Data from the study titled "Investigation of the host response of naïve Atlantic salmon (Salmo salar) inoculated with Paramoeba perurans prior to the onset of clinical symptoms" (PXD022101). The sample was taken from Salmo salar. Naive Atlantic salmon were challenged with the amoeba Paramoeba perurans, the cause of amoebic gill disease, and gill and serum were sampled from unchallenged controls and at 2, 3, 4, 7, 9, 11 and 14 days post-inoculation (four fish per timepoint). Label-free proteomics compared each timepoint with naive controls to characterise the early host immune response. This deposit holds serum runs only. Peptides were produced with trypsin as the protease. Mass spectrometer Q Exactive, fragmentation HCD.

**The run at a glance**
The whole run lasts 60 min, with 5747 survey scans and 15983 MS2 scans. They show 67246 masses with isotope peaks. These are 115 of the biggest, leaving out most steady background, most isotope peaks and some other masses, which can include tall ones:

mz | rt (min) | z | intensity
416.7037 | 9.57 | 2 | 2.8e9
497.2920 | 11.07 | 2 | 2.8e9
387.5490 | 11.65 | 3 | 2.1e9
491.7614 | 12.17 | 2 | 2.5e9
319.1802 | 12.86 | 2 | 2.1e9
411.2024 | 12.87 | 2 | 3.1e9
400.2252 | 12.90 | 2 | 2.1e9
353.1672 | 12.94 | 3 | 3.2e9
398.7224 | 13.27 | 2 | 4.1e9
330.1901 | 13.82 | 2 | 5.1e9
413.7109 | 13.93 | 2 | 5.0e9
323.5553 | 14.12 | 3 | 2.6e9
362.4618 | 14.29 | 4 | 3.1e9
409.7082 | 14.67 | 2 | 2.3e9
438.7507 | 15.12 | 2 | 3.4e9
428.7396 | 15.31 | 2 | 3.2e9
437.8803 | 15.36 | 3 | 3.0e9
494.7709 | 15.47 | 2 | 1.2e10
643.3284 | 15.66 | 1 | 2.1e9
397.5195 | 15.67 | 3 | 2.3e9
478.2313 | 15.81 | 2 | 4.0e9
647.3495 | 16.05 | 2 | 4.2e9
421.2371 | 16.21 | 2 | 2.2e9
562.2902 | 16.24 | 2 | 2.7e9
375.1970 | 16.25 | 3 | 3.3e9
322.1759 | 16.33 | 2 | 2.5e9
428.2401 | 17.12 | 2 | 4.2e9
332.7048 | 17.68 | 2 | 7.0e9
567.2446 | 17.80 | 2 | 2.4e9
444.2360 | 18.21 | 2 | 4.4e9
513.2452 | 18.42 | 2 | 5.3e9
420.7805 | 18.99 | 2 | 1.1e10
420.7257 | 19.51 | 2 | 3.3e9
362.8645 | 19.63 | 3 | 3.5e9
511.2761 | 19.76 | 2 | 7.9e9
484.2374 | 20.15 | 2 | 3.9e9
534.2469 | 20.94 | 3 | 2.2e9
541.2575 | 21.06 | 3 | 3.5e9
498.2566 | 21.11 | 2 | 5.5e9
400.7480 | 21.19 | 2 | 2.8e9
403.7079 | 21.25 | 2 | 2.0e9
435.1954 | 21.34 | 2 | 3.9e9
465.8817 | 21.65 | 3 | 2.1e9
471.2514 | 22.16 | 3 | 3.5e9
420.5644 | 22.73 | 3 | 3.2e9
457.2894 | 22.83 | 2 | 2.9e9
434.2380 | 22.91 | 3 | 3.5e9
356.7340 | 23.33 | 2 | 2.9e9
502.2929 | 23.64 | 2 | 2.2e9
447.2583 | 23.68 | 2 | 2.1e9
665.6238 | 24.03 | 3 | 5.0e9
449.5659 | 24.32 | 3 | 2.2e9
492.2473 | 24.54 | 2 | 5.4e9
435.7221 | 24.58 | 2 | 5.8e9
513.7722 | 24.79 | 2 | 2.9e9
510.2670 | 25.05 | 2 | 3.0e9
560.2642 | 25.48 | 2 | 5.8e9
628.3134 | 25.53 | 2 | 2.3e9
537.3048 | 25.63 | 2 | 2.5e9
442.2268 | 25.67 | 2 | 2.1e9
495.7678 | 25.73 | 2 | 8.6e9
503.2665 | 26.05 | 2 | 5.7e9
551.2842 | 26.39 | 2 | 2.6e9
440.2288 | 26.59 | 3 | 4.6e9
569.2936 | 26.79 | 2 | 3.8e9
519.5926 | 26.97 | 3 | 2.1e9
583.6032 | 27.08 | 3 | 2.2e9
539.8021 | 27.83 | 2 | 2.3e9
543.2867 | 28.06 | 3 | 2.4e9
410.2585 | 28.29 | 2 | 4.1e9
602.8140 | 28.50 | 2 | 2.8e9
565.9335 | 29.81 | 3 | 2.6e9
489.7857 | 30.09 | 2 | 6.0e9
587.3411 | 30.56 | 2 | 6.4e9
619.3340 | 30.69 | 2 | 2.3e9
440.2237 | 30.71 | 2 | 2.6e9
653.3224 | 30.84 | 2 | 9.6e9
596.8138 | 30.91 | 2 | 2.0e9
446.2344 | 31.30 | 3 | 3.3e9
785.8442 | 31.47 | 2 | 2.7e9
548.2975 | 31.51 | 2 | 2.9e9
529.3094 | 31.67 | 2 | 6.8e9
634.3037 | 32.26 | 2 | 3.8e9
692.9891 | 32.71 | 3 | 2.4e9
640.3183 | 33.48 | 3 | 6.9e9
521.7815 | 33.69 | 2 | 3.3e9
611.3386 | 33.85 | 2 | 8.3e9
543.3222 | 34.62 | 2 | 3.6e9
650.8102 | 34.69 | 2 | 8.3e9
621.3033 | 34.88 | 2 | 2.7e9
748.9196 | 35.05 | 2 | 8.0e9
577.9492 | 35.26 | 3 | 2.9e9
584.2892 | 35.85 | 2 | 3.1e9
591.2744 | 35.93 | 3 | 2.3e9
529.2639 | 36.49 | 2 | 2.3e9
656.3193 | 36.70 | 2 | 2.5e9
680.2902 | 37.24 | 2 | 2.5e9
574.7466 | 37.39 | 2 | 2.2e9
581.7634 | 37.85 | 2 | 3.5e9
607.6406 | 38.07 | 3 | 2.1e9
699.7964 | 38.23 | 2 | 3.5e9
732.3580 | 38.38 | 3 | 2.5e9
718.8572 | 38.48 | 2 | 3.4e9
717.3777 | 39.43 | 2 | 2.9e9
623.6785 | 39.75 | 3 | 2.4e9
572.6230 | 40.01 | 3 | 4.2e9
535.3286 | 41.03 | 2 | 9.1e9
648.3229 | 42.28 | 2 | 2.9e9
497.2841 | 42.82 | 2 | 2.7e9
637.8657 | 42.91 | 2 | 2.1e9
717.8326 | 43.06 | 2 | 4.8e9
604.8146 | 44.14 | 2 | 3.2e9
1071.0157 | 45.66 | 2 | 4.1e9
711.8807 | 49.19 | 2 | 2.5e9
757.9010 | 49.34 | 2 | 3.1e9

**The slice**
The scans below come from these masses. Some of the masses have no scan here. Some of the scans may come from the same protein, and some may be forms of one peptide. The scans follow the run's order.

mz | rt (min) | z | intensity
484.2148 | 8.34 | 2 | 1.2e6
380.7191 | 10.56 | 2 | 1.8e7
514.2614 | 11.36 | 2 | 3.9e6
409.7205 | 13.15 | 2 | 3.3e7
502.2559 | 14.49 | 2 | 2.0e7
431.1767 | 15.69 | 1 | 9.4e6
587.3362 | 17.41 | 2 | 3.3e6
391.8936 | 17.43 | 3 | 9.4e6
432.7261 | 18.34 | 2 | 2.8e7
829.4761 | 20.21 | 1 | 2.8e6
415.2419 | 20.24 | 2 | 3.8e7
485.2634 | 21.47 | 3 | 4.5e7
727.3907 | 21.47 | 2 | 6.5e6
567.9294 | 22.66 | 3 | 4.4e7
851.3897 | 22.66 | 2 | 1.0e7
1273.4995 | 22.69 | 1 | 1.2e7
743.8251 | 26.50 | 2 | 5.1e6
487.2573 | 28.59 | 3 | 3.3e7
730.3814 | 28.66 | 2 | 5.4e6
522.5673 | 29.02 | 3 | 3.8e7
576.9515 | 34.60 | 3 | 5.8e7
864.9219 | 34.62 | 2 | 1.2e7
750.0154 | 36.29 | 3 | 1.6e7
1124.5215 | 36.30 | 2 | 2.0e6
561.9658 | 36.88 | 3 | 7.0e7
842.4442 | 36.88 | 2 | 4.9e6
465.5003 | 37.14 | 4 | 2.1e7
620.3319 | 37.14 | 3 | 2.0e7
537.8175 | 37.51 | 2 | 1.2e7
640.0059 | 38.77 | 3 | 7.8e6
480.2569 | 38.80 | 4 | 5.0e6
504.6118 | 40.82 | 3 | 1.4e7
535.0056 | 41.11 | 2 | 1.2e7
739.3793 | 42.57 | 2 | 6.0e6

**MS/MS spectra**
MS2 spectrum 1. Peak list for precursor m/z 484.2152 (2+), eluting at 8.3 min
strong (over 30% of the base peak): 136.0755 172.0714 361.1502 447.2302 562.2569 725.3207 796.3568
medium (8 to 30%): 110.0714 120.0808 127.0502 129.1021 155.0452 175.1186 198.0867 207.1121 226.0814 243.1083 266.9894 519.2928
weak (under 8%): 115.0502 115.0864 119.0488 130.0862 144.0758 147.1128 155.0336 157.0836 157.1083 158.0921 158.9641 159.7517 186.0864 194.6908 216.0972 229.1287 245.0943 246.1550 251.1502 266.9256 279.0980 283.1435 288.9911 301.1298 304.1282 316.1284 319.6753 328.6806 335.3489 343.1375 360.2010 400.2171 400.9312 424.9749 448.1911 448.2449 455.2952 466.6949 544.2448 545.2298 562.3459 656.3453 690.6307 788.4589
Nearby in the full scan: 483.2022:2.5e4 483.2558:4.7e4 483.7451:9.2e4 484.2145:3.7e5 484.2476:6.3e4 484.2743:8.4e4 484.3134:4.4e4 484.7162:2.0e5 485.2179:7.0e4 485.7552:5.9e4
Call: GNAYDSNAR
Est. probability: 99%
Alternative assignments: none
Protein: Apolipoprotein B-100 (apoba, A0A1S3SQ44)
Annotated peaks: 136.08 -> immonium Y, 144.08 -> a2, 155.05 -> b2-17, 157.11 -> y1-18, 158.09 -> y1-17, 172.07 -> b2, 175.12 -> y1, 186.09 -> int. NA, 226.08 -> b3-17, 229.13 -> y2-17, 243.11 -> b3, 246.16 -> y2, 279.10 -> int. YD, 360.20 -> y3, 447.23 -> y4, 544.24 -> y5-18, 545.23 -> y5-17, 562.26 -> y5, 725.32 -> y6, 796.36 -> y7

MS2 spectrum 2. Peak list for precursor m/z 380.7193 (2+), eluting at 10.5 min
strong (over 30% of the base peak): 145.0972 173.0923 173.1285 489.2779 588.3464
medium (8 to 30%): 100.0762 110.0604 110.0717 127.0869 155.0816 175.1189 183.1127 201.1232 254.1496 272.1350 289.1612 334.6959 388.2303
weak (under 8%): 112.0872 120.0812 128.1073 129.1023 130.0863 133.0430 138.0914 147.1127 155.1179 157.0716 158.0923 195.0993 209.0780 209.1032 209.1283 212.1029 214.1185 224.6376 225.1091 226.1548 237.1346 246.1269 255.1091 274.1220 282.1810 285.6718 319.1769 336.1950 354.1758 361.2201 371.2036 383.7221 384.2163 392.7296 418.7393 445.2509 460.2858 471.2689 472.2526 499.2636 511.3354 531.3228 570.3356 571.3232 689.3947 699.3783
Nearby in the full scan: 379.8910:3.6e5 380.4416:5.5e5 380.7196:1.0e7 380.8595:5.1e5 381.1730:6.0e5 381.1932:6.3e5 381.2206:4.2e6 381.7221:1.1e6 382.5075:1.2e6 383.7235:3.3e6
Call: ATVTVNR
Est. probability: 99%
Alternative assignments: none
Protein: Apolipoprotein B-100 (apoba, A0A1S3SQ44)
Annotated peaks: 112.09 -> immonium R-17, 145.10 -> a2, 155.08 -> b2-18, 158.09 -> y1-17, 173.09 -> b2, 173.13 -> int. TV-28, 175.12 -> y1, 183.11 -> int. TV-18, 201.12 -> int. TV, 214.12 -> int. VN, 254.15 -> b3-18, 272.14 -> y2-17, 285.67 -> y5-18^2, 289.16 -> y2, 336.20 -> y6-18^2, 371.20 -> y3-17, 388.23 -> y3, 471.27 -> y4-18, 472.25 -> y4-17, 489.28 -> y4, 570.34 -> y5-18, 571.32 -> y5-17, 588.35 -> y5, 689.39 -> y6

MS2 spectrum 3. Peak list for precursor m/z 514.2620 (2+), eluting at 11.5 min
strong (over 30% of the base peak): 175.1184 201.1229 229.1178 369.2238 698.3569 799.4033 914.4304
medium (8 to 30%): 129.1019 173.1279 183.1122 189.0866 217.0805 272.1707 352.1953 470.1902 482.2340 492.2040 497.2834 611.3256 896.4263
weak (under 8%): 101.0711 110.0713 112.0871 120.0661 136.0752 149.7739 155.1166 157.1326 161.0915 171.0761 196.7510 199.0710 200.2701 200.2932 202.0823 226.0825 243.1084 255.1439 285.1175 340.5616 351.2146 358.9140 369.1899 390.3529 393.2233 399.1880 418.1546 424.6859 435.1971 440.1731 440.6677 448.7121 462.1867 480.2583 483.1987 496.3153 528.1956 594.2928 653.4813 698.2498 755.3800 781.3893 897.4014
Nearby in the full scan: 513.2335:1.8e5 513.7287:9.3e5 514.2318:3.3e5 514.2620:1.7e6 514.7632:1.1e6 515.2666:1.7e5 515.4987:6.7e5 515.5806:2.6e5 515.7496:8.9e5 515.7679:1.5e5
Call: IDTSNQPPR
Est. probability: 99%
Alternative assignments: none
Protein: Apolipoprotein B-100 (apoba, A0A1S3SQ44)
Annotated peaks: 101.07 -> immonium Q, 112.09 -> immonium R-17, 161.09 -> int. TS-28, 171.08 -> int. TS-18, 175.12 -> y1, 189.09 -> int. TS, 199.07 -> int. DT-18, 201.12 -> a2, 202.08 -> int. SN, 217.08 -> int. DT, 229.12 -> b2, 243.11 -> int. NQ, 255.14 -> y2-17, 272.17 -> y2, 351.21 -> y3-18, 352.20 -> y3-17, 369.22 -> y3, 399.19 -> b4-18, 418.15 -> int. DTSN, 448.71 -> y8-18^2, 480.26 -> y4-17, 497.28 -> y4, 594.29 -> y5-17, 611.33 -> y5, 698.36 -> y6, 781.39 -> y7-18, 799.40 -> y7, 896.43 -> y8-18, 897.40 -> y8-17, 914.43 -> y8

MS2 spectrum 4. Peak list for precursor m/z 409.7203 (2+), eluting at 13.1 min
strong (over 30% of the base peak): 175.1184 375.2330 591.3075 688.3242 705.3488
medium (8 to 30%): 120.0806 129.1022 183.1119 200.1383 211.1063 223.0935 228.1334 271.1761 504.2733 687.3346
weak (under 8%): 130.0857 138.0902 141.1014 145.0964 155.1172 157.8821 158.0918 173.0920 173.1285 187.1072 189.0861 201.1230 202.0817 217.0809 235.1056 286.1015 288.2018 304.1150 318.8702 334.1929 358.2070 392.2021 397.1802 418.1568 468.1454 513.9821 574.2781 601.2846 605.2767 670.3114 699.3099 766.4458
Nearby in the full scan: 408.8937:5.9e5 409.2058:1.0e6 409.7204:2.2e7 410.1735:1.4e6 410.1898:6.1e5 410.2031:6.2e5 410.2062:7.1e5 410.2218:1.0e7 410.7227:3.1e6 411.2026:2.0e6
Call: INSESLR
Est. probability: 99%
Alternative assignments: none
Protein: Apolipoprotein B-100 (apoba, A0A1S3SQ44)
Annotated peaks: 158.09 -> y1-17, 173.13 -> int. SL-28, 175.12 -> y1, 183.11 -> int. SL-18, 189.09 -> int. SE-28, 200.14 -> a2, 201.12 -> int. SL, 202.08 -> int. NS, 211.11 -> b2-17, 217.08 -> int. SE, 228.13 -> b2, 271.18 -> y2-17, 286.10 -> int. SES-18, 288.20 -> y2, 304.12 -> int. SES, 358.21 -> y3-17, 375.23 -> y3, 418.16 -> int. NSES, 504.27 -> y4, 574.28 -> y5-17, 591.31 -> y5, 687.33 -> y6-18, 688.32 -> y6-17, 705.35 -> y6

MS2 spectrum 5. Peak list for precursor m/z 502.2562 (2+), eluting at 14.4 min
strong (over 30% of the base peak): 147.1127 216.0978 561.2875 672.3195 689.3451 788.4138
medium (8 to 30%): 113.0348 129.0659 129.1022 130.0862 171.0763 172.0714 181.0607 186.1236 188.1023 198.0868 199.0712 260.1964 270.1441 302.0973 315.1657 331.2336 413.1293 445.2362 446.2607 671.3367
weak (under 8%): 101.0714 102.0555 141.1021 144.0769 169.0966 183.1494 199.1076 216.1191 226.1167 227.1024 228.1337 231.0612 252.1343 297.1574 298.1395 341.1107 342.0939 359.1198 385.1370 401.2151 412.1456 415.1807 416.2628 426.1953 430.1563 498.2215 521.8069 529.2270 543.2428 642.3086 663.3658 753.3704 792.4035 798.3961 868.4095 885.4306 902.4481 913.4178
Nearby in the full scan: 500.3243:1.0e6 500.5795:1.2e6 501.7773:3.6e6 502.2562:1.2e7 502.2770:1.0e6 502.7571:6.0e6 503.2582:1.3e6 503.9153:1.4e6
Call: TNVQDDALK
Est. probability: 99%
Alternative assignments: none
Protein: Apolipoprotein B-100 (apoba, A0A1S3SQ44)
Annotated peaks: 101.07 -> immonium Q, 129.10 -> y1-18, 130.09 -> y1-17, 147.11 -> y1, 188.10 -> a2, 198.09 -> b2-18, 199.07 -> b2-17, 216.10 -> b2, 228.13 -> int. VQ, 231.06 -> int. DD, 260.20 -> y2, 297.16 -> b3-18, 298.14 -> b3-17, 302.10 -> int. DDA, 315.17 -> b3, 331.23 -> y3, 359.12 -> int. QDD, 415.18 -> int. DDAL, 426.20 -> b4-17, 430.16 -> int. QDDA, 446.26 -> y4, 561.29 -> y5, 671.34 -> y6-18, 672.32 -> y6-17, 689.35 -> y6, 788.41 -> y7, 885.43 -> y8-17, 902.45 -> y8

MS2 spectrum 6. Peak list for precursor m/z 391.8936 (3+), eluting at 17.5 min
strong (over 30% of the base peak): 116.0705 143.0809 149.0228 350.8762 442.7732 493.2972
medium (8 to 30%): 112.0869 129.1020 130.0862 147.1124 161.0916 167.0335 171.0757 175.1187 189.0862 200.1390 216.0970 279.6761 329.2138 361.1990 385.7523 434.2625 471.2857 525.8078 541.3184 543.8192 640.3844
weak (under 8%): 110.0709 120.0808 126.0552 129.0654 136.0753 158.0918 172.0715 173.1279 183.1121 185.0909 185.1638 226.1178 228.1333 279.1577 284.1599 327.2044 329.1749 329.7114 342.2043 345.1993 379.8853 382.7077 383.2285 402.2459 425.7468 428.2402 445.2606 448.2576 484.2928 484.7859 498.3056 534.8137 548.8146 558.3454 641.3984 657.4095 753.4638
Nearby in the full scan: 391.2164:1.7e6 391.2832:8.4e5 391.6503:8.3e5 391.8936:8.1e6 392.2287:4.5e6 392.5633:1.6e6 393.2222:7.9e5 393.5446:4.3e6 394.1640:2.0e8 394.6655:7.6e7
Call: STTNLVLNRR
Est. probability: 99%
Alternative assignments: none
Protein: Apolipoprotein B-100 (apoba, A0A1S3SQ44)
Annotated peaks: 112.09 -> immonium R-17, 158.09 -> y1-17, 161.09 -> a2, 171.08 -> b2-18, 175.12 -> y1, 189.09 -> b2, 200.14 -> int. NL-28, 216.10 -> int. TN, 228.13 -> int. NL, 279.68 -> y4^2, 327.20 -> int. NLV, 329.21 -> y5^2, 385.75 -> y6^2, 434.26 -> y7-17^2, 442.77 -> y7^2, 445.26 -> y3, 484.29 -> y8-18^2, 484.79 -> y8-17^2, 493.30 -> y8^2, 534.81 -> y9-18^2, 541.32 -> y4-17, 543.82 -> y9^2, 558.35 -> y4, 640.38 -> y5-17, 657.41 -> y5, 753.46 -> y6-17

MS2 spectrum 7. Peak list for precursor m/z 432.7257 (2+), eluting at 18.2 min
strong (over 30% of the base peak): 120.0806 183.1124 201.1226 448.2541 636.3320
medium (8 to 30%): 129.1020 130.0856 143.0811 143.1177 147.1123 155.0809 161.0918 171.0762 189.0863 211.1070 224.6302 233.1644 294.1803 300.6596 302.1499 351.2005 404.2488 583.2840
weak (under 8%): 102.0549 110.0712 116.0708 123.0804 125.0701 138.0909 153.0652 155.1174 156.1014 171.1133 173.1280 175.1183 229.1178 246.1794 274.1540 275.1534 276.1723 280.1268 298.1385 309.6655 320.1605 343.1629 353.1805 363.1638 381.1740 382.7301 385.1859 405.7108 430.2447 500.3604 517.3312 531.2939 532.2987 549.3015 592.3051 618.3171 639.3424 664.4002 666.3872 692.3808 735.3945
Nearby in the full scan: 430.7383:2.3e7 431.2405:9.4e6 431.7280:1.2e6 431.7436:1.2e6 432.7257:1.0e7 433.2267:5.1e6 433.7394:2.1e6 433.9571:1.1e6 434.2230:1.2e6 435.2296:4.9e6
Call: EVSTPGFK
Est. probability: 99%
Alternative assignments: none
Protein: Apolipoprotein B-100 (apoba, A0A1S3SQ44)
Annotated peaks: 102.05 -> a1, 120.08 -> immonium F, 129.10 -> y1-18, 130.09 -> y1-17, 147.11 -> y1, 155.08 -> int. PG, 161.09 -> int. ST-28, 171.08 -> int. ST-18, 189.09 -> int. ST, 201.12 -> a2, 211.11 -> b2-18, 224.63 -> y4^2, 229.12 -> b2, 275.15 -> y5^2, 294.18 -> y2, 298.14 -> b3-18, 302.15 -> int. PGF, 309.67 -> y6-18^2, 351.20 -> y3, 430.24 -> y4-18, 448.25 -> y4, 531.29 -> y5-18, 549.30 -> y5, 618.32 -> y6-18, 636.33 -> y6, 735.39 -> y7

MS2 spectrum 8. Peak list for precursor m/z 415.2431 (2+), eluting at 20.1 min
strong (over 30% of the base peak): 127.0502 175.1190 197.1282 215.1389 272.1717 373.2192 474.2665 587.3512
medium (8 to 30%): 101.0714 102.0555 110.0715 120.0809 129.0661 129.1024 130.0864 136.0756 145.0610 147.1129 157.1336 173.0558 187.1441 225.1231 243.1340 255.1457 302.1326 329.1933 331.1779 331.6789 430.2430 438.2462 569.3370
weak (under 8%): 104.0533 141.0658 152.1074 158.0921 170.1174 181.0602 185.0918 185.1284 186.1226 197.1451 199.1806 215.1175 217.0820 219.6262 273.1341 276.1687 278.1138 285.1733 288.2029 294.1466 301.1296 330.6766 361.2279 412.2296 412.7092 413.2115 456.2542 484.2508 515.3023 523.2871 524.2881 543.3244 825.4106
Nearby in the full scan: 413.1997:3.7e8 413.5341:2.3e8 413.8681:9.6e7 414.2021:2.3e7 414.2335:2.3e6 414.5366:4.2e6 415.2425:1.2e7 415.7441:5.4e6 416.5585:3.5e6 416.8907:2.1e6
Call: ELLTTPR
Est. probability: 95%
Alternative assignments: none
Protein: Apolipoprotein B-100 (apoba, A0A1S3SQ44)
Annotated peaks: 102.06 -> a1, 158.09 -> y1-17, 175.12 -> y1, 215.14 -> a2, 225.12 -> b2-18, 243.13 -> b2, 255.15 -> y2-17, 272.17 -> y2, 285.17 -> y5-18^2, 373.22 -> y3, 456.25 -> y4-18, 474.27 -> y4, 569.34 -> y5-18, 587.35 -> y5

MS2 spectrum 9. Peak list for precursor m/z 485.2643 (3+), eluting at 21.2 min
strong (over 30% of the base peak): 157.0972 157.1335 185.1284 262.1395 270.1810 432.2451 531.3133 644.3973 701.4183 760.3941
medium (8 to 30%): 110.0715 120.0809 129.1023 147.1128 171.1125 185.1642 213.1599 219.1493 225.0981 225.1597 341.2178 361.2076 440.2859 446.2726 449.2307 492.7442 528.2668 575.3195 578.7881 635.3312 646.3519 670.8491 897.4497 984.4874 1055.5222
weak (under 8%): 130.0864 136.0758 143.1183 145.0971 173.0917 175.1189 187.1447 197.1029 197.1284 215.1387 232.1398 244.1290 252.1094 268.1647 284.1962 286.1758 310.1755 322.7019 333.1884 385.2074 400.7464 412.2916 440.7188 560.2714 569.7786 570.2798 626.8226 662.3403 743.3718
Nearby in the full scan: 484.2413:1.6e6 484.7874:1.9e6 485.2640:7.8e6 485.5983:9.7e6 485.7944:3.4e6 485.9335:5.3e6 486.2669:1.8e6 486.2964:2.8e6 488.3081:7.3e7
Call: IALTASHNAELTGR
Est. probability: 99%
Alternative assignments: none
Protein: Apolipoprotein B-100 (apoba, A0A1S3SQ44)
Annotated peaks: 110.07 -> immonium H, 145.10 -> int. TA-28, 157.13 -> a2, 173.09 -> int. TA, 175.12 -> y1, 185.13 -> b2, 187.14 -> int. LT-28, 197.10 -> int. SH-28, 197.13 -> int. LT-18, 215.14 -> int. LT, 225.10 -> int. SH, 232.14 -> y2, 252.11 -> int. HN, 268.16 -> int. ALT-18, 286.18 -> int. ALT, 333.19 -> y3, 440.72 -> y8-17^2, 446.27 -> y4, 449.23 -> y8^2, 492.74 -> y9^2, 528.27 -> y10^2, 569.78 -> y11-18^2, 570.28 -> y11-17^2, 575.32 -> y5, 578.79 -> y11^2, 626.82 -> y12-17^2, 635.33 -> y12^2, 646.35 -> y6, 662.34 -> y13-17^2, 670.85 -> y13^2, 743.37 -> y7-17, 760.39 -> y7, 897.45 -> y8, 984.49 -> y9, 1055.52 -> y10

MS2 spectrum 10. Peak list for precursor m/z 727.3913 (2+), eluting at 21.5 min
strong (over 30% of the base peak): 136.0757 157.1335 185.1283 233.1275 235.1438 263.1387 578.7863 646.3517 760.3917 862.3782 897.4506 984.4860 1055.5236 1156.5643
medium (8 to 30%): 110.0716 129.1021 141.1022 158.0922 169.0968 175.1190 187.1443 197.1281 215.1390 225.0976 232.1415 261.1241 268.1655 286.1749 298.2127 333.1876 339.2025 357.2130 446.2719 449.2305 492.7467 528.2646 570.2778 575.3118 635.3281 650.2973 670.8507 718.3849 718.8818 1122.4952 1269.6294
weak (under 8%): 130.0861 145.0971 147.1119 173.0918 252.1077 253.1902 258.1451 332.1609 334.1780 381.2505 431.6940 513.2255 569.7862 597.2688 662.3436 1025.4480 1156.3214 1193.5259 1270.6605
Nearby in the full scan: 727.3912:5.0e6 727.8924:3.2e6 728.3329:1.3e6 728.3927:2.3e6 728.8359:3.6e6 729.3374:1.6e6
Same neutral mass as scan 9, in a different charge state and at about the same time. The peaks in common include that scan's y8^2, y9, y9^2, y10, y10^2, y11^2, y12^2 and y13^2.
Call: IALTASHNAELTGR
Est. probability: 99%
Alternative assignments: none
Protein: Apolipoprotein B-100 (apoba, A0A1S3SQ44)
Annotated peaks: 110.07 -> immonium H, 145.10 -> int. TA-28, 157.13 -> a2, 158.09 -> y1-17, 173.09 -> int. TA, 175.12 -> y1, 185.13 -> b2, 187.14 -> int. LT-28, 197.13 -> int. LT-18, 215.14 -> int. LT, 225.10 -> int. SH, 232.14 -> y2, 252.11 -> int. HN, 268.17 -> int. ALT-18, 286.17 -> int. ALT, 298.21 -> b3, 333.19 -> y3, 357.21 -> int. ALTA, 381.25 -> b4-18, 446.27 -> y4, 449.23 -> y8^2, 492.75 -> y9^2, 528.26 -> y10^2, 569.79 -> y11-18^2, 570.28 -> y11-17^2, 575.31 -> y5, 578.79 -> y11^2, 635.33 -> y12^2, 646.35 -> y6, 670.85 -> y13^2, 718.38 -> parent-18^2, 718.88 -> parent-17^2, 760.39 -> y7, 897.45 -> y8, 984.49 -> y9, 1055.52 -> y10, 1156.56 -> y11
Looks chimeric with: YVAPYPDGTSEEK [z=2] - 147.11 -> y1, 263.14 -> b2, 334.18 -> b3, 650.30 -> y6, 862.38 -> y8, 1025.45 -> y9, 1122.50 -> y10, 1193.53 -> y11

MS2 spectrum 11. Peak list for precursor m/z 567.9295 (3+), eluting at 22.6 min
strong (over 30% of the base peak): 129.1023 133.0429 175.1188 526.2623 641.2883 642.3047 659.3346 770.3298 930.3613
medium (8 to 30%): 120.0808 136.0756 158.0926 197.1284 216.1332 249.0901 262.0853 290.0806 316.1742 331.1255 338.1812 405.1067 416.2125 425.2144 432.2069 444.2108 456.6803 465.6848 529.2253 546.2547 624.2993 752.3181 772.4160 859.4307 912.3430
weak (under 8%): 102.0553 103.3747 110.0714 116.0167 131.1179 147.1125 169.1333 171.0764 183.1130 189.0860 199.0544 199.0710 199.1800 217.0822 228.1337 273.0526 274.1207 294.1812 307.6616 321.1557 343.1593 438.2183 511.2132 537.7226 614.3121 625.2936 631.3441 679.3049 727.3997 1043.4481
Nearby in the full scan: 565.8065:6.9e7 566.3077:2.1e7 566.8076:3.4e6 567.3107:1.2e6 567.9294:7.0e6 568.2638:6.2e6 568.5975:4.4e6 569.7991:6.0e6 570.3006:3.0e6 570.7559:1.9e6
Call: SKTDNLIC[Carbamidomethyl]EDTSYR
Est. probability: 99%
Alternative assignments: none
Protein: Apolipoprotein B-100 (apoba, A0A1S3SQ44)
Annotated peaks: 102.06 -> immonium E, 133.04 -> immonium C(cam), 136.08 -> immonium Y, 158.09 -> y1-17, 171.08 -> int. TS-18, 175.12 -> y1, 189.09 -> int. TS, 199.07 -> int. TD-18, 216.13 -> b2, 217.08 -> int. TD, 228.13 -> int. NL, 262.09 -> int. C[Carbamidomethyl]E-28, 274.12 -> int. IC[Carbamidomethyl], 290.08 -> int. C[Carbamidomethyl]E, 321.16 -> y2-17, 331.13 -> int. TDN, 338.18 -> y2, 343.16 -> int. DNL, 405.11 -> int. C[Carbamidomethyl]ED, 425.21 -> y3, 432.21 -> b4, 444.21 -> int. TDNL, 456.68 -> y7-18^2, 465.68 -> y7^2, 526.26 -> y4, 529.23 -> b5-17, 546.25 -> b5, 631.34 -> a6, 641.29 -> y5, 642.30 -> b6-17, 659.33 -> b6, 752.32 -> y6-18, 770.33 -> y6, 772.42 -> b7, 912.34 -> y7-18, 930.36 -> y7, 1043.45 -> y8

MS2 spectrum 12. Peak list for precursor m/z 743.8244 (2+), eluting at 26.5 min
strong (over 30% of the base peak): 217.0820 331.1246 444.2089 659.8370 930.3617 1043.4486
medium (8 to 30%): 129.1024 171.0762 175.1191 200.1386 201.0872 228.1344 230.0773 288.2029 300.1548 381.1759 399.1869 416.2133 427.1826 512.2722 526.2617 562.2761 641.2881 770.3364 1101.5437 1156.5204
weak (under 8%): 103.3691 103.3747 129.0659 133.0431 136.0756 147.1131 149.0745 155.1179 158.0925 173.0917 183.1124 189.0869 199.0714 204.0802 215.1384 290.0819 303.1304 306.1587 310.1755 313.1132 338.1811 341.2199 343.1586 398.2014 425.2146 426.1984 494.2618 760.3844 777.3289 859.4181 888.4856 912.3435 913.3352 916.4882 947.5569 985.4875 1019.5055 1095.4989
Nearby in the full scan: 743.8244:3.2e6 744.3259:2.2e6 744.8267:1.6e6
Relative to scan 11, the neutral mass is about 215.13 Da lighter. Shared peaks include scan 11's y1, y2, y3, y4, y5, y6, y7 and y8. Shifted by that mass: scan 11's b5 to 331.12 (b3 here), b6 to 444.21 (b4 here).
Call: TDNLIC[Carbamidomethyl]EDTSYR
Est. probability: 99%
Alternative assignments: none
Protein: Apolipoprotein B-100 (apoba, A0A1S3SQ44)
Annotated peaks: 133.04 -> immonium C(cam), 136.08 -> immonium Y, 158.09 -> y1-17, 175.12 -> y1, 189.09 -> a2, 199.07 -> b2-18, 200.14 -> int. NL-28, 217.08 -> b2, 228.13 -> int. NL, 230.08 -> int. DN, 290.08 -> int. C[Carbamidomethyl]E, 303.13 -> a3, 313.11 -> b3-18, 331.12 -> b3, 338.18 -> y2, 341.22 -> int. NLI, 343.16 -> int. DNL, 416.21 -> a4, 425.21 -> y3, 426.20 -> b4-18, 427.18 -> b4-17, 444.21 -> b4, 526.26 -> y4, 641.29 -> y5, 770.34 -> y6, 912.34 -> y7-18, 913.34 -> y7-17, 930.36 -> y7, 1043.45 -> y8, 1156.52 -> y9

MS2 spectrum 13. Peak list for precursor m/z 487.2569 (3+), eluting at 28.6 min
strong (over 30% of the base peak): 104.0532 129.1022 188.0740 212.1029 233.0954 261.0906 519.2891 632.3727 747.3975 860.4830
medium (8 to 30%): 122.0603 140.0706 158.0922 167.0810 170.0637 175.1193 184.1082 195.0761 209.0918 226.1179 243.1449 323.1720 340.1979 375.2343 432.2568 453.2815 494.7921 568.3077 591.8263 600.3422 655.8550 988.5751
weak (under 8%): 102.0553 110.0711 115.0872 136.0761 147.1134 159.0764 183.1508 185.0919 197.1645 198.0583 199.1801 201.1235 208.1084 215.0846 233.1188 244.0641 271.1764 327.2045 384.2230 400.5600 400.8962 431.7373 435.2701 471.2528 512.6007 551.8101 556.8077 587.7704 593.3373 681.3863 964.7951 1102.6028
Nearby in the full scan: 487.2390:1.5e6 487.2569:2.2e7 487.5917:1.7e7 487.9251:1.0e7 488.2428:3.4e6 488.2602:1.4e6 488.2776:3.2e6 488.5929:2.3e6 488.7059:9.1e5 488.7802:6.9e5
Call: MEPNKLDLSGSLR
Est. probability: 99%
Alternative assignments: none
Protein: Apolipoprotein B-100 (apoba, A0A1S3SQ44)
Annotated peaks: 102.06 -> immonium E, 104.05 -> immonium M, 158.09 -> y1-17, 175.12 -> y1, 184.11 -> int. PN-28, 201.12 -> int. LS, 212.10 -> int. PN, 233.10 -> a2, 243.14 -> int. NK, 261.09 -> b2, 271.18 -> y2-17, 340.20 -> int. PNK, 375.23 -> y3, 400.56 -> y11^3, 400.90 -> y11^3+i, 432.26 -> y4, 453.28 -> int. PNKL, 471.25 -> int. NKLD, 494.79 -> y9^2, 519.29 -> y5, 551.81 -> y10^2, 568.31 -> int. PNKLD, 591.83 -> y11-17^2, 600.34 -> y11^2, 632.37 -> y6, 655.86 -> y12-18^2, 747.40 -> y7, 860.48 -> y8, 988.58 -> y9

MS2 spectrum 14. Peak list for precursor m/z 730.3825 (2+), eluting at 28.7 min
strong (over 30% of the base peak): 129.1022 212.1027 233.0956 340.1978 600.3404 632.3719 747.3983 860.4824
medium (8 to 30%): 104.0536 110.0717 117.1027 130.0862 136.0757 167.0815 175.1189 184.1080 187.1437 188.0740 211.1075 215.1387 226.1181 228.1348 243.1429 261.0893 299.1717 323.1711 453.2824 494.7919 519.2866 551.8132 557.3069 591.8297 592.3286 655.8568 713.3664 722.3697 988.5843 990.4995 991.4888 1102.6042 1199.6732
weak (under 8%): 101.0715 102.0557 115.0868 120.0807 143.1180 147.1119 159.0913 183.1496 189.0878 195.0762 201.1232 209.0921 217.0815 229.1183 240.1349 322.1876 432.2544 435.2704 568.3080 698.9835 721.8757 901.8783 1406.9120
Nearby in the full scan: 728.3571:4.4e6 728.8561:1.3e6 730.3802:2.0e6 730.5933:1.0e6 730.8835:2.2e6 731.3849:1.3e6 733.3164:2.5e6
The same neutral mass as scan 13, in a different charge state and at about the same time. The peaks in common include scan 13's y5, y6, y7, y8, y9, y9^2, y10^2 and y11^2.
Call: MEPNKLDLSGSLR
Est. probability: 99%
Alternative assignments: none
Protein: Apolipoprotein B-100 (apoba, A0A1S3SQ44)
Annotated peaks: 102.06 -> immonium E, 104.05 -> immonium M, 175.12 -> y1, 184.11 -> int. PN-28, 201.12 -> int. LS, 212.10 -> int. PN, 229.12 -> int. LD, 233.10 -> a2, 243.14 -> int. NK, 261.09 -> b2, 340.20 -> int. PNK, 432.25 -> y4, 453.28 -> int. PNKL, 494.79 -> y9^2, 519.29 -> y5, 551.81 -> y10^2, 568.31 -> int. PNKLD, 591.83 -> y11-17^2, 592.33 -> y11-17^2+i, 600.34 -> y11^2, 632.37 -> y6, 655.86 -> y12-18^2, 713.37 -> b6, 747.40 -> y7, 860.48 -> y8, 988.58 -> y9, 1199.67 -> y11

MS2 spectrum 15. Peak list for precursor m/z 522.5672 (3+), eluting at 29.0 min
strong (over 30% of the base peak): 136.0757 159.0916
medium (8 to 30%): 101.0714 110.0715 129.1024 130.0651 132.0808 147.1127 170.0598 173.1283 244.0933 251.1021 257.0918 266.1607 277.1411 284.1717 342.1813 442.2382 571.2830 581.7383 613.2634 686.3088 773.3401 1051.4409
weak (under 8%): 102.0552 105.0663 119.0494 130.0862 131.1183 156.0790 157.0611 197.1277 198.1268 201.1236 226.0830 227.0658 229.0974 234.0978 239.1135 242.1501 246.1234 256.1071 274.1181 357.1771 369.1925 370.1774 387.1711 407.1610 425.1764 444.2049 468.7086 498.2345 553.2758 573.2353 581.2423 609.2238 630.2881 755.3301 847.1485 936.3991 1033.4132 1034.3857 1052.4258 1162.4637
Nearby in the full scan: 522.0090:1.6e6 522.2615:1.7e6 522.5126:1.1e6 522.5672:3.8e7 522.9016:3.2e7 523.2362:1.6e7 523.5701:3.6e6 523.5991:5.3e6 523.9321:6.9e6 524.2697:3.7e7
Call: WSIQDYSDEGTHK
Est. probability: 99%
Alternative assignments: none
Protein: Apolipoprotein B-100 (apoba, A0A1S3SQ44)
Annotated peaks: 101.07 -> immonium Q, 102.06 -> immonium E, 110.07 -> immonium H, 129.10 -> y1-18, 130.09 -> y1-17, 136.08 -> immonium Y, 147.11 -> y1, 159.09 -> immonium W, 173.13 -> int. SI-28, 201.12 -> int. SI, 239.11 -> int. TH, 242.15 -> int. IQ, 244.09 -> int. QD, 246.12 -> a2, 251.10 -> int. YS, 256.11 -> b2-18, 266.16 -> y2-18, 274.12 -> b2, 277.14 -> y5-18^2, 284.17 -> y2, 357.18 -> int. IQD, 369.19 -> b3-18, 387.17 -> y7^2, 425.18 -> int. EGTH, 442.24 -> y4, 444.20 -> int. SIQD, 468.71 -> y8^2, 498.23 -> b4-17, 553.28 -> y5-18, 571.28 -> y5, 581.24 -> y10-18^2, 581.74 -> y10-17^2, 613.26 -> b5-17, 630.29 -> b5, 686.31 -> y6, 755.33 -> y7-18, 773.34 -> y7, 936.40 -> y8, 1033.41 -> y9-18, 1051.44 -> y9, 1162.46 -> y10-17

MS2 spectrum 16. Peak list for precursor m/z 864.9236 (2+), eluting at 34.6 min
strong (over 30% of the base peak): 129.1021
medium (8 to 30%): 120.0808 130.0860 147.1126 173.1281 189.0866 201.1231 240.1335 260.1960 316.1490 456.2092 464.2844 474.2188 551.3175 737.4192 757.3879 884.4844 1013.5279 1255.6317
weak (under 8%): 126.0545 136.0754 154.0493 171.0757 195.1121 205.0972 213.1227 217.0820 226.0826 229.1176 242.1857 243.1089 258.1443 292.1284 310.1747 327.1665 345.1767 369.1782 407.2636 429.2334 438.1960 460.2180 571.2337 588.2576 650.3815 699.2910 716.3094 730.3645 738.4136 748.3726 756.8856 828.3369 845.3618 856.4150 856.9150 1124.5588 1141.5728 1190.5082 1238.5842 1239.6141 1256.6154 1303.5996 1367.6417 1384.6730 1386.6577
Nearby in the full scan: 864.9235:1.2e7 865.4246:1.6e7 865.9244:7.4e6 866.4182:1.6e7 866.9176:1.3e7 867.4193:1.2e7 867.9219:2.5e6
Call: SEKENQEFSVSGFLK
Est. probability: 99%
Alternative assignments: none
Protein: Apolipoprotein B-100 (apoba, A0A1S3SQ44)
Annotated peaks: 120.08 -> immonium F, 129.10 -> y1-18, 130.09 -> y1-17, 147.11 -> y1, 189.09 -> a2, 205.10 -> int. GF, 217.08 -> b2, 240.13 -> int. EK-18, 242.19 -> y2-18, 243.11 -> int. NQ, 258.14 -> int. EK, 260.20 -> y2, 292.13 -> int. SGF, 327.17 -> b3-18, 345.18 -> b3, 407.26 -> y3, 456.21 -> b4-18, 464.28 -> y4, 474.22 -> b4, 551.32 -> y5, 571.23 -> b5-17, 588.26 -> b5, 650.38 -> y6, 699.29 -> b6-17, 737.42 -> y7, 748.37 -> y13-17^2, 756.89 -> y13^2, 757.39 -> y13^2+i, 828.34 -> b7-17, 845.36 -> b7, 856.42 -> parent-17^2, 856.92 -> parent-17^2+i, 884.48 -> y8, 1013.53 -> y9, 1124.56 -> y10-17, 1255.63 -> y11, 1367.64 -> y12-17, 1384.67 -> y12

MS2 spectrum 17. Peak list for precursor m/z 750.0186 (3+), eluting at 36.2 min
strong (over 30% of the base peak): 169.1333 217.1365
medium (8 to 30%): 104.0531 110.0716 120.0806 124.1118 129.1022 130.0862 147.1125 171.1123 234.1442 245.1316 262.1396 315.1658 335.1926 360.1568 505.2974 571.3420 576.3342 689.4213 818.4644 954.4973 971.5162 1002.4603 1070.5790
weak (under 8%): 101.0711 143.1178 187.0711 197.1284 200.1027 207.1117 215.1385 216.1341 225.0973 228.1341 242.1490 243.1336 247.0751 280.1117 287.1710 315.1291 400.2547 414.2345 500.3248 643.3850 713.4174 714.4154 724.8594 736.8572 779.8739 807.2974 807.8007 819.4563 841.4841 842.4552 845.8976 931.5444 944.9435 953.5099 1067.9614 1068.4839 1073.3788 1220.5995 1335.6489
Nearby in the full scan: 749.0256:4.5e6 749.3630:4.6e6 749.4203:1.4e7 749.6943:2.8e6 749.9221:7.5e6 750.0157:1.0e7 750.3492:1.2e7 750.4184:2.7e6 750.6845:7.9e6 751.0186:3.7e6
Call: IMDAQMSHNC[Carbamidomethyl]EIEIAGLTSK
Est. probability: 99%
Alternative assignments: none
Protein: Apolipoprotein B-100 (apoba, A0A1S3SQ44)
Annotated peaks: 101.07 -> immonium Q, 104.05 -> immonium M, 110.07 -> immonium H, 129.10 -> y1-18, 130.09 -> y1-17, 147.11 -> y1, 187.07 -> int. DA, 197.13 -> int. LT-18, 200.10 -> int. AQ, 215.14 -> int. LT, 216.13 -> y2-18, 217.14 -> a2, 225.10 -> int. SH, 234.14 -> y2, 242.15 -> int. IAG, 243.13 -> int. EI, 245.13 -> b2, 247.08 -> int. MD, 315.13 -> int. DAQ, 335.19 -> y3, 360.16 -> b3, 505.30 -> y5, 576.33 -> y6, 689.42 -> y7, 779.87 -> y14^2, 818.46 -> y8, 931.54 -> y9, 944.94 -> y17^2, 1002.46 -> y18^2
Looks chimeric with: IGSGLVQEAAPLVDK [z=2] - 171.11 -> b2, 262.14 -> y2, 315.17 -> b4, 571.34 -> y5, 713.42 -> y7, 842.46 -> y8

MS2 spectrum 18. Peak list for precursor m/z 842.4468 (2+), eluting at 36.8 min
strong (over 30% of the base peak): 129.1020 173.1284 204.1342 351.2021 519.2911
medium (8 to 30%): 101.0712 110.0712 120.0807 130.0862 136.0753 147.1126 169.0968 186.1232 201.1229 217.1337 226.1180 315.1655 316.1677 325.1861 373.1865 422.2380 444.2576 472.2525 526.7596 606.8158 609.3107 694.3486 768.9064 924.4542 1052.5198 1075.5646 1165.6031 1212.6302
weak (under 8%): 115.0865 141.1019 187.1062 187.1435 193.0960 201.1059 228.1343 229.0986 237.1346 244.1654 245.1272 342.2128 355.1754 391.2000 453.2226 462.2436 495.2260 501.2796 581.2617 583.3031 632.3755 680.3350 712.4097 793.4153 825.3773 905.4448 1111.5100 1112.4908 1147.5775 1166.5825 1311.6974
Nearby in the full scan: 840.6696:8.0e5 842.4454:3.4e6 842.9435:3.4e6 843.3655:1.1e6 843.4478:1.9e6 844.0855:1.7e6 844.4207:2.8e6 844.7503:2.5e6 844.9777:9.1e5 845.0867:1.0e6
Call: FPQVHSEVQIPAFGK
Est. probability: 99%
Alternative assignments: none
Protein: Apolipoprotein B-100 (apoba, A0A1S3SQ44)
Annotated peaks: 101.07 -> immonium Q, 110.07 -> immonium H, 120.08 -> immonium F, 129.10 -> y1-18, 130.09 -> y1-17, 141.10 -> int. PA-28, 147.11 -> y1, 169.10 -> int. PA, 186.12 -> y2-18, 187.11 -> y2-17, 204.13 -> y2, 217.13 -> a2, 226.12 -> int. PQ, 228.13 -> int. QV, 237.13 -> int. VH, 245.13 -> b2, 325.19 -> int. PQV, 351.20 -> y3, 355.18 -> b3-18, 373.19 -> b3, 422.24 -> y4, 444.26 -> a4, 462.24 -> int. PQVH, 472.25 -> b4, 519.29 -> y5, 526.76 -> b9^2, 583.30 -> b10^2, 606.82 -> y11^2, 609.31 -> b5, 632.38 -> y6, 768.91 -> y14^2, 825.38 -> b7, 924.45 -> b8, 1052.52 -> b9, 1075.56 -> y10, 1147.58 -> b10-18, 1165.60 -> b10, 1212.63 -> y11, 1311.70 -> y12

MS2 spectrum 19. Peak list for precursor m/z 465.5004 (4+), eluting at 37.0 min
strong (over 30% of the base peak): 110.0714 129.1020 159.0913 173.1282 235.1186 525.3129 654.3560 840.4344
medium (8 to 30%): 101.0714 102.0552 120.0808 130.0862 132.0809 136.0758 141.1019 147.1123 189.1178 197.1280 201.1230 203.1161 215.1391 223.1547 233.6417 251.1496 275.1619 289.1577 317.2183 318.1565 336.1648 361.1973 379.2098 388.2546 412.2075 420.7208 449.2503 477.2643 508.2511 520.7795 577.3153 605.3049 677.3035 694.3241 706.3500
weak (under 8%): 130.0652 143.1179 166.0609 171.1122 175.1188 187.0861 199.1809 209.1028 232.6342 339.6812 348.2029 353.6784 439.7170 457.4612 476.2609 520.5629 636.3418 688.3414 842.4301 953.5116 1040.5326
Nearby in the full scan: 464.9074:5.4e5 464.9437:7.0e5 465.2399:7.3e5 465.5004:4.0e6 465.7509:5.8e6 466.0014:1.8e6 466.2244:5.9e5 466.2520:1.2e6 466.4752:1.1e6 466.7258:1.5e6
Call: TPHIQELSLWEHAGLK
Est. probability: 99%
Alternative assignments: none
Protein: Apolipoprotein B-100 (apoba, A0A1S3SQ44)
Annotated peaks: 101.07 -> immonium Q, 102.06 -> immonium E, 110.07 -> immonium H, 129.10 -> y1-18, 130.09 -> y1-17, 147.11 -> y1, 159.09 -> immonium W, 171.11 -> a2, 173.13 -> int. LS-28, 201.12 -> int. LS, 209.10 -> int. HA, 223.15 -> int. HI-28, 235.12 -> int. PH, 251.15 -> int. HI, 289.16 -> b5^2, 317.22 -> y3, 318.16 -> b3-18, 336.16 -> b3, 348.20 -> int. PHI, 353.68 -> b6^2, 379.21 -> int. HIQ, 388.25 -> y4, 412.21 -> y7-17^2, 420.72 -> y7^2, 449.25 -> b4, 476.26 -> int. PHIQ, 477.26 -> y8^2, 508.25 -> int. HIQE, 520.78 -> y9^2, 525.31 -> y5, 605.30 -> int. PHIQE, 636.34 -> y6-18, 654.36 -> y6, 688.34 -> b6-18, 706.35 -> b6, 840.43 -> y7, 953.51 -> y8

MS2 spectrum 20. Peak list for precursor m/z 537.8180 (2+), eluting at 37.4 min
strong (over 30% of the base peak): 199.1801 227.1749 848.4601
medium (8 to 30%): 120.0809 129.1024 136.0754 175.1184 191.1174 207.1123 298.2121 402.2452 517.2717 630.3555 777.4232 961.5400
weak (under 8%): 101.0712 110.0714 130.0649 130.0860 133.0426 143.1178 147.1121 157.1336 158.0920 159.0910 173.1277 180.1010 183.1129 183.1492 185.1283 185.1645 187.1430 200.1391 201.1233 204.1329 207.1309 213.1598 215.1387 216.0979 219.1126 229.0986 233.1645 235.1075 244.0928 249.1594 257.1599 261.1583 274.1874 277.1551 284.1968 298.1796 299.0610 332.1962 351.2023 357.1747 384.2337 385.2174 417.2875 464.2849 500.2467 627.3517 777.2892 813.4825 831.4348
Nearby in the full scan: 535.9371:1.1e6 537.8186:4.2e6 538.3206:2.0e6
Call: IIAFIDQVR
Est. probability: 99%
Alternative assignments: none
Protein: Apolipoprotein B-100 (apoba, A0A1S3SQ44)
Annotated peaks: 101.07 -> immonium Q, 120.08 -> immonium F, 157.13 -> int. IA-28, 158.09 -> y1-17, 175.12 -> y1, 185.13 -> int. IA, 191.12 -> int. AF-28, 199.18 -> a2, 216.10 -> int. DQ-28, 219.11 -> int. AF, 227.17 -> b2, 233.16 -> int. FI-28, 244.09 -> int. DQ, 257.16 -> y2-17, 261.16 -> int. FI, 274.19 -> y2, 298.21 -> b3, 332.20 -> int. IAF, 357.17 -> int. IDQ, 384.23 -> y3-18, 385.22 -> y3-17, 402.25 -> y3, 500.25 -> y4-17, 517.27 -> y4, 630.36 -> y5, 777.42 -> y6, 831.43 -> y7-17, 848.46 -> y7, 961.54 -> y8

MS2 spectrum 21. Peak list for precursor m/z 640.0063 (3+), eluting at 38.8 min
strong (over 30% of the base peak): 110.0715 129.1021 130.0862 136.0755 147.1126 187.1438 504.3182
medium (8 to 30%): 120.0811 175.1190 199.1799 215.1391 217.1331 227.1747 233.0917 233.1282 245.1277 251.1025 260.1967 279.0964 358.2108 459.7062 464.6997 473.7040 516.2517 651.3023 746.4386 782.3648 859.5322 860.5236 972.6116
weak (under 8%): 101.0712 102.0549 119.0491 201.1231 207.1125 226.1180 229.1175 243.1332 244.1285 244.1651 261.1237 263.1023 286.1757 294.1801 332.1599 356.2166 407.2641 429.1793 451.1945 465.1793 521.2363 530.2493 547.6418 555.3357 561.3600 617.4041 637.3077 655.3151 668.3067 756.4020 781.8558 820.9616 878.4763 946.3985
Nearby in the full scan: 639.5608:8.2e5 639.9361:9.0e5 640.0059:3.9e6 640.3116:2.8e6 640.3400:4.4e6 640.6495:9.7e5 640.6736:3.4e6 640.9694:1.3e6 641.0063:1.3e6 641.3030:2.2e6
Call: YDKNSNSHIIELPFIK
Est. probability: 99%
Alternative assignments: none
Protein: Apolipoprotein B-100 (apoba, A0A1S3SQ44)
Annotated peaks: 102.05 -> immonium E, 110.07 -> immonium H, 120.08 -> immonium F, 129.10 -> y1-18, 130.09 -> y1-17, 136.08 -> immonium Y, 147.11 -> y1, 199.18 -> int. II-28, 215.14 -> int. IE-28, 217.13 -> int. PF-28, 227.17 -> int. II, 243.13 -> int. IE, 244.13 -> int. DK, 245.13 -> int. PF, 251.10 -> a2, 260.20 -> y2, 261.12 -> b4^2, 279.10 -> b2, 356.22 -> int. IIE, 358.21 -> int. LPF, 407.26 -> y3, 464.70 -> b8-18^2, 473.70 -> b8^2, 504.32 -> y4, 521.24 -> b4, 530.25 -> b9^2, 555.34 -> y9^2, 617.40 -> y5, 651.30 -> b11^2, 746.44 -> y6, 756.40 -> y13^2, 859.53 -> y7, 946.40 -> b8, 972.61 -> y8

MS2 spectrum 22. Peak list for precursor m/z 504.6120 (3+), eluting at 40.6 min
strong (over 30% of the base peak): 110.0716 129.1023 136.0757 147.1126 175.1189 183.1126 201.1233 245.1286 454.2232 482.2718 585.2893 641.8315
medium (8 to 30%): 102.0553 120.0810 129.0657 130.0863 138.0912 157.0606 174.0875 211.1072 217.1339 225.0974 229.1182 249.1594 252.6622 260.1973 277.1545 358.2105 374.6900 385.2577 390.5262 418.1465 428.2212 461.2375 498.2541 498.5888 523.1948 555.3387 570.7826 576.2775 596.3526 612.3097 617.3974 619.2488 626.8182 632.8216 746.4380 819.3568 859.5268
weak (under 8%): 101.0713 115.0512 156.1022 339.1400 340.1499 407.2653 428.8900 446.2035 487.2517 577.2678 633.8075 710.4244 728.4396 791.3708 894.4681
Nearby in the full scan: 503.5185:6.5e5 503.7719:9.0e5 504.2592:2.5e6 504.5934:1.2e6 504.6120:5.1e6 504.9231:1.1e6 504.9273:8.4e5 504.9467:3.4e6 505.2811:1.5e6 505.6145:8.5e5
Against scan 21, the neutral mass is about 406.18 Da lighter. Recurring here: scan 21's y1, y2, y3, y5, y6, y7 and y9^2.
Call: NSNSHIIELPFIK
Est. probability: 99%
Alternative assignments: none
Protein: Apolipoprotein B-100 (apoba, A0A1S3SQ44)
Annotated peaks: 102.06 -> immonium E, 110.07 -> immonium H, 120.08 -> immonium F, 129.10 -> y1-18, 130.09 -> y1-17, 147.11 -> y1, 174.09 -> a2, 252.66 -> y4^2, 260.20 -> y2, 339.14 -> int. NSH, 358.21 -> int. LPF, 374.69 -> b7-18^2, 407.27 -> y3, 487.25 -> int. ELPF, 555.34 -> y9^2, 617.40 -> y5, 626.82 -> b11^2, 728.44 -> y6-18, 746.44 -> y6, 859.53 -> y7

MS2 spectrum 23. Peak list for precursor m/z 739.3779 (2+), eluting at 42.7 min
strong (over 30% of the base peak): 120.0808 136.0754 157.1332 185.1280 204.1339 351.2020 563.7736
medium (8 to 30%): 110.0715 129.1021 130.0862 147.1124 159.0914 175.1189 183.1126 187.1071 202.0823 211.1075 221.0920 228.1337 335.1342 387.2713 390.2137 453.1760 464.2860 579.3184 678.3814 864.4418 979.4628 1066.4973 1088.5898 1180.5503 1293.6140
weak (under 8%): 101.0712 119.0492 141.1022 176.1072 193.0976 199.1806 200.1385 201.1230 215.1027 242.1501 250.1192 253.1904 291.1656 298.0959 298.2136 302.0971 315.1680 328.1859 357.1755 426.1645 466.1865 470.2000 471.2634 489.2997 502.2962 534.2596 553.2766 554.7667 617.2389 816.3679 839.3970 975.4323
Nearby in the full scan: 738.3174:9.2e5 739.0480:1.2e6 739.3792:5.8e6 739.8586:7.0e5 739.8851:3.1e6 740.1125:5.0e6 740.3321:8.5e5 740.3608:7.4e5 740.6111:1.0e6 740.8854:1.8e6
Call: AIINSDGEVDLFGK
Est. probability: 99%
Alternative assignments: none
Protein: Apolipoprotein B-100 (apoba, A0A1S3SQ44)
Annotated peaks: 120.08 -> immonium F, 129.10 -> y1-18, 130.09 -> y1-17, 147.11 -> y1, 157.13 -> a2, 185.13 -> b2, 187.11 -> y2-17, 200.14 -> int. IN-28, 202.08 -> int. NS, 204.13 -> y2, 215.10 -> int. VD, 228.13 -> int. IN, 298.21 -> b3, 302.10 -> int. DGE, 315.17 -> int. INS, 328.19 -> int. VDL, 351.20 -> y3, 464.29 -> y4, 579.32 -> y5, 678.38 -> y6, 864.44 -> y8, 979.46 -> y9, 1066.50 -> y10, 1180.55 -> y11, 1293.61 -> y12

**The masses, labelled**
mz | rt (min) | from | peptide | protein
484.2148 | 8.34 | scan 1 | GNAYDSNAR | apoba
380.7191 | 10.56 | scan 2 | ATVTVNR | apoba
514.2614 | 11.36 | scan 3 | IDTSNQPPR | apoba
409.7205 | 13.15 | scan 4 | INSESLR | apoba
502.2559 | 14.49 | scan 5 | TNVQDDALK | apoba
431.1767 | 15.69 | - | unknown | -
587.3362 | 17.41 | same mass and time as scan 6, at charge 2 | STTNLVLNRR | apoba
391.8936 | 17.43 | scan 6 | STTNLVLNRR | apoba
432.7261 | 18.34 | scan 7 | EVSTPGFK | apoba
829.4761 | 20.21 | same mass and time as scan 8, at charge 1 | ELLTTPR | apoba
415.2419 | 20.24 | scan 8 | ELLTTPR | apoba
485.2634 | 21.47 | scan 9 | IALTASHNAELTGR | apoba
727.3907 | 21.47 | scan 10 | IALTASHNAELTGR | apoba
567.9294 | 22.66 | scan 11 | SKTDNLIC[Carbamidomethyl]EDTSYR | apoba
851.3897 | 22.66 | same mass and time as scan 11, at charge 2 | SKTDNLIC[Carbamidomethyl]EDTSYR | apoba
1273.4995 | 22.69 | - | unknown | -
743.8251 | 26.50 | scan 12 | TDNLIC[Carbamidomethyl]EDTSYR | apoba
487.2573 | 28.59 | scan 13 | MEPNKLDLSGSLR | apoba
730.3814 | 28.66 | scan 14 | MEPNKLDLSGSLR | apoba
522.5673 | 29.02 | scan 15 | WSIQDYSDEGTHK | apoba
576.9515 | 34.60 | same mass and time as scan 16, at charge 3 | SEKENQEFSVSGFLK | apoba
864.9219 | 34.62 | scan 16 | SEKENQEFSVSGFLK | apoba
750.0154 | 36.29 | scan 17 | IMDAQMSHNC[Carbamidomethyl]EIEIAGLTSK | apoba
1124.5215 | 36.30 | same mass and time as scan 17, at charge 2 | IMDAQMSHNC[Carbamidomethyl]EIEIAGLTSK | apoba
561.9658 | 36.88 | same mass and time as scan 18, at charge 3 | FPQVHSEVQIPAFGK | apoba
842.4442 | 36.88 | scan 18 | FPQVHSEVQIPAFGK | apoba
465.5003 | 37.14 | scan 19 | TPHIQELSLWEHAGLK | apoba
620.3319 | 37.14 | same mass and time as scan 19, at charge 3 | TPHIQELSLWEHAGLK | apoba
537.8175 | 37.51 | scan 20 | IIAFIDQVR | apoba
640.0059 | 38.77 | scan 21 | YDKNSNSHIIELPFIK | apoba
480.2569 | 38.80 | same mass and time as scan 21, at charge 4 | YDKNSNSHIIELPFIK | apoba
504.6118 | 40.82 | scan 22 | NSNSHIIELPFIK | apoba
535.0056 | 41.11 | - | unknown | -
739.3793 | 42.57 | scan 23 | AIINSDGEVDLFGK | apoba

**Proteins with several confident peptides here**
- Scans 1, 2, 3, 4, 5, 6, 7, 8, 9, 10, 11, 12, 13, 14, 15, 16, 17, 18, 19, 20, 21, 22 and 23: 21 peptides of Apolipoprotein B-100 (apoba, A0A1S3SQ44). These scans cover residues 1509-1517, 1604-1610, 1677-1695, 1729-1742, 1777-1789, 1821-1840, 1847-1853, 1871-1884, 1990-2020, 2597-2605, 2669-2683, 2863-2875, 2947-2960, 3076-3098, 3166-3174 and 3207-3214 of its 4369 residues.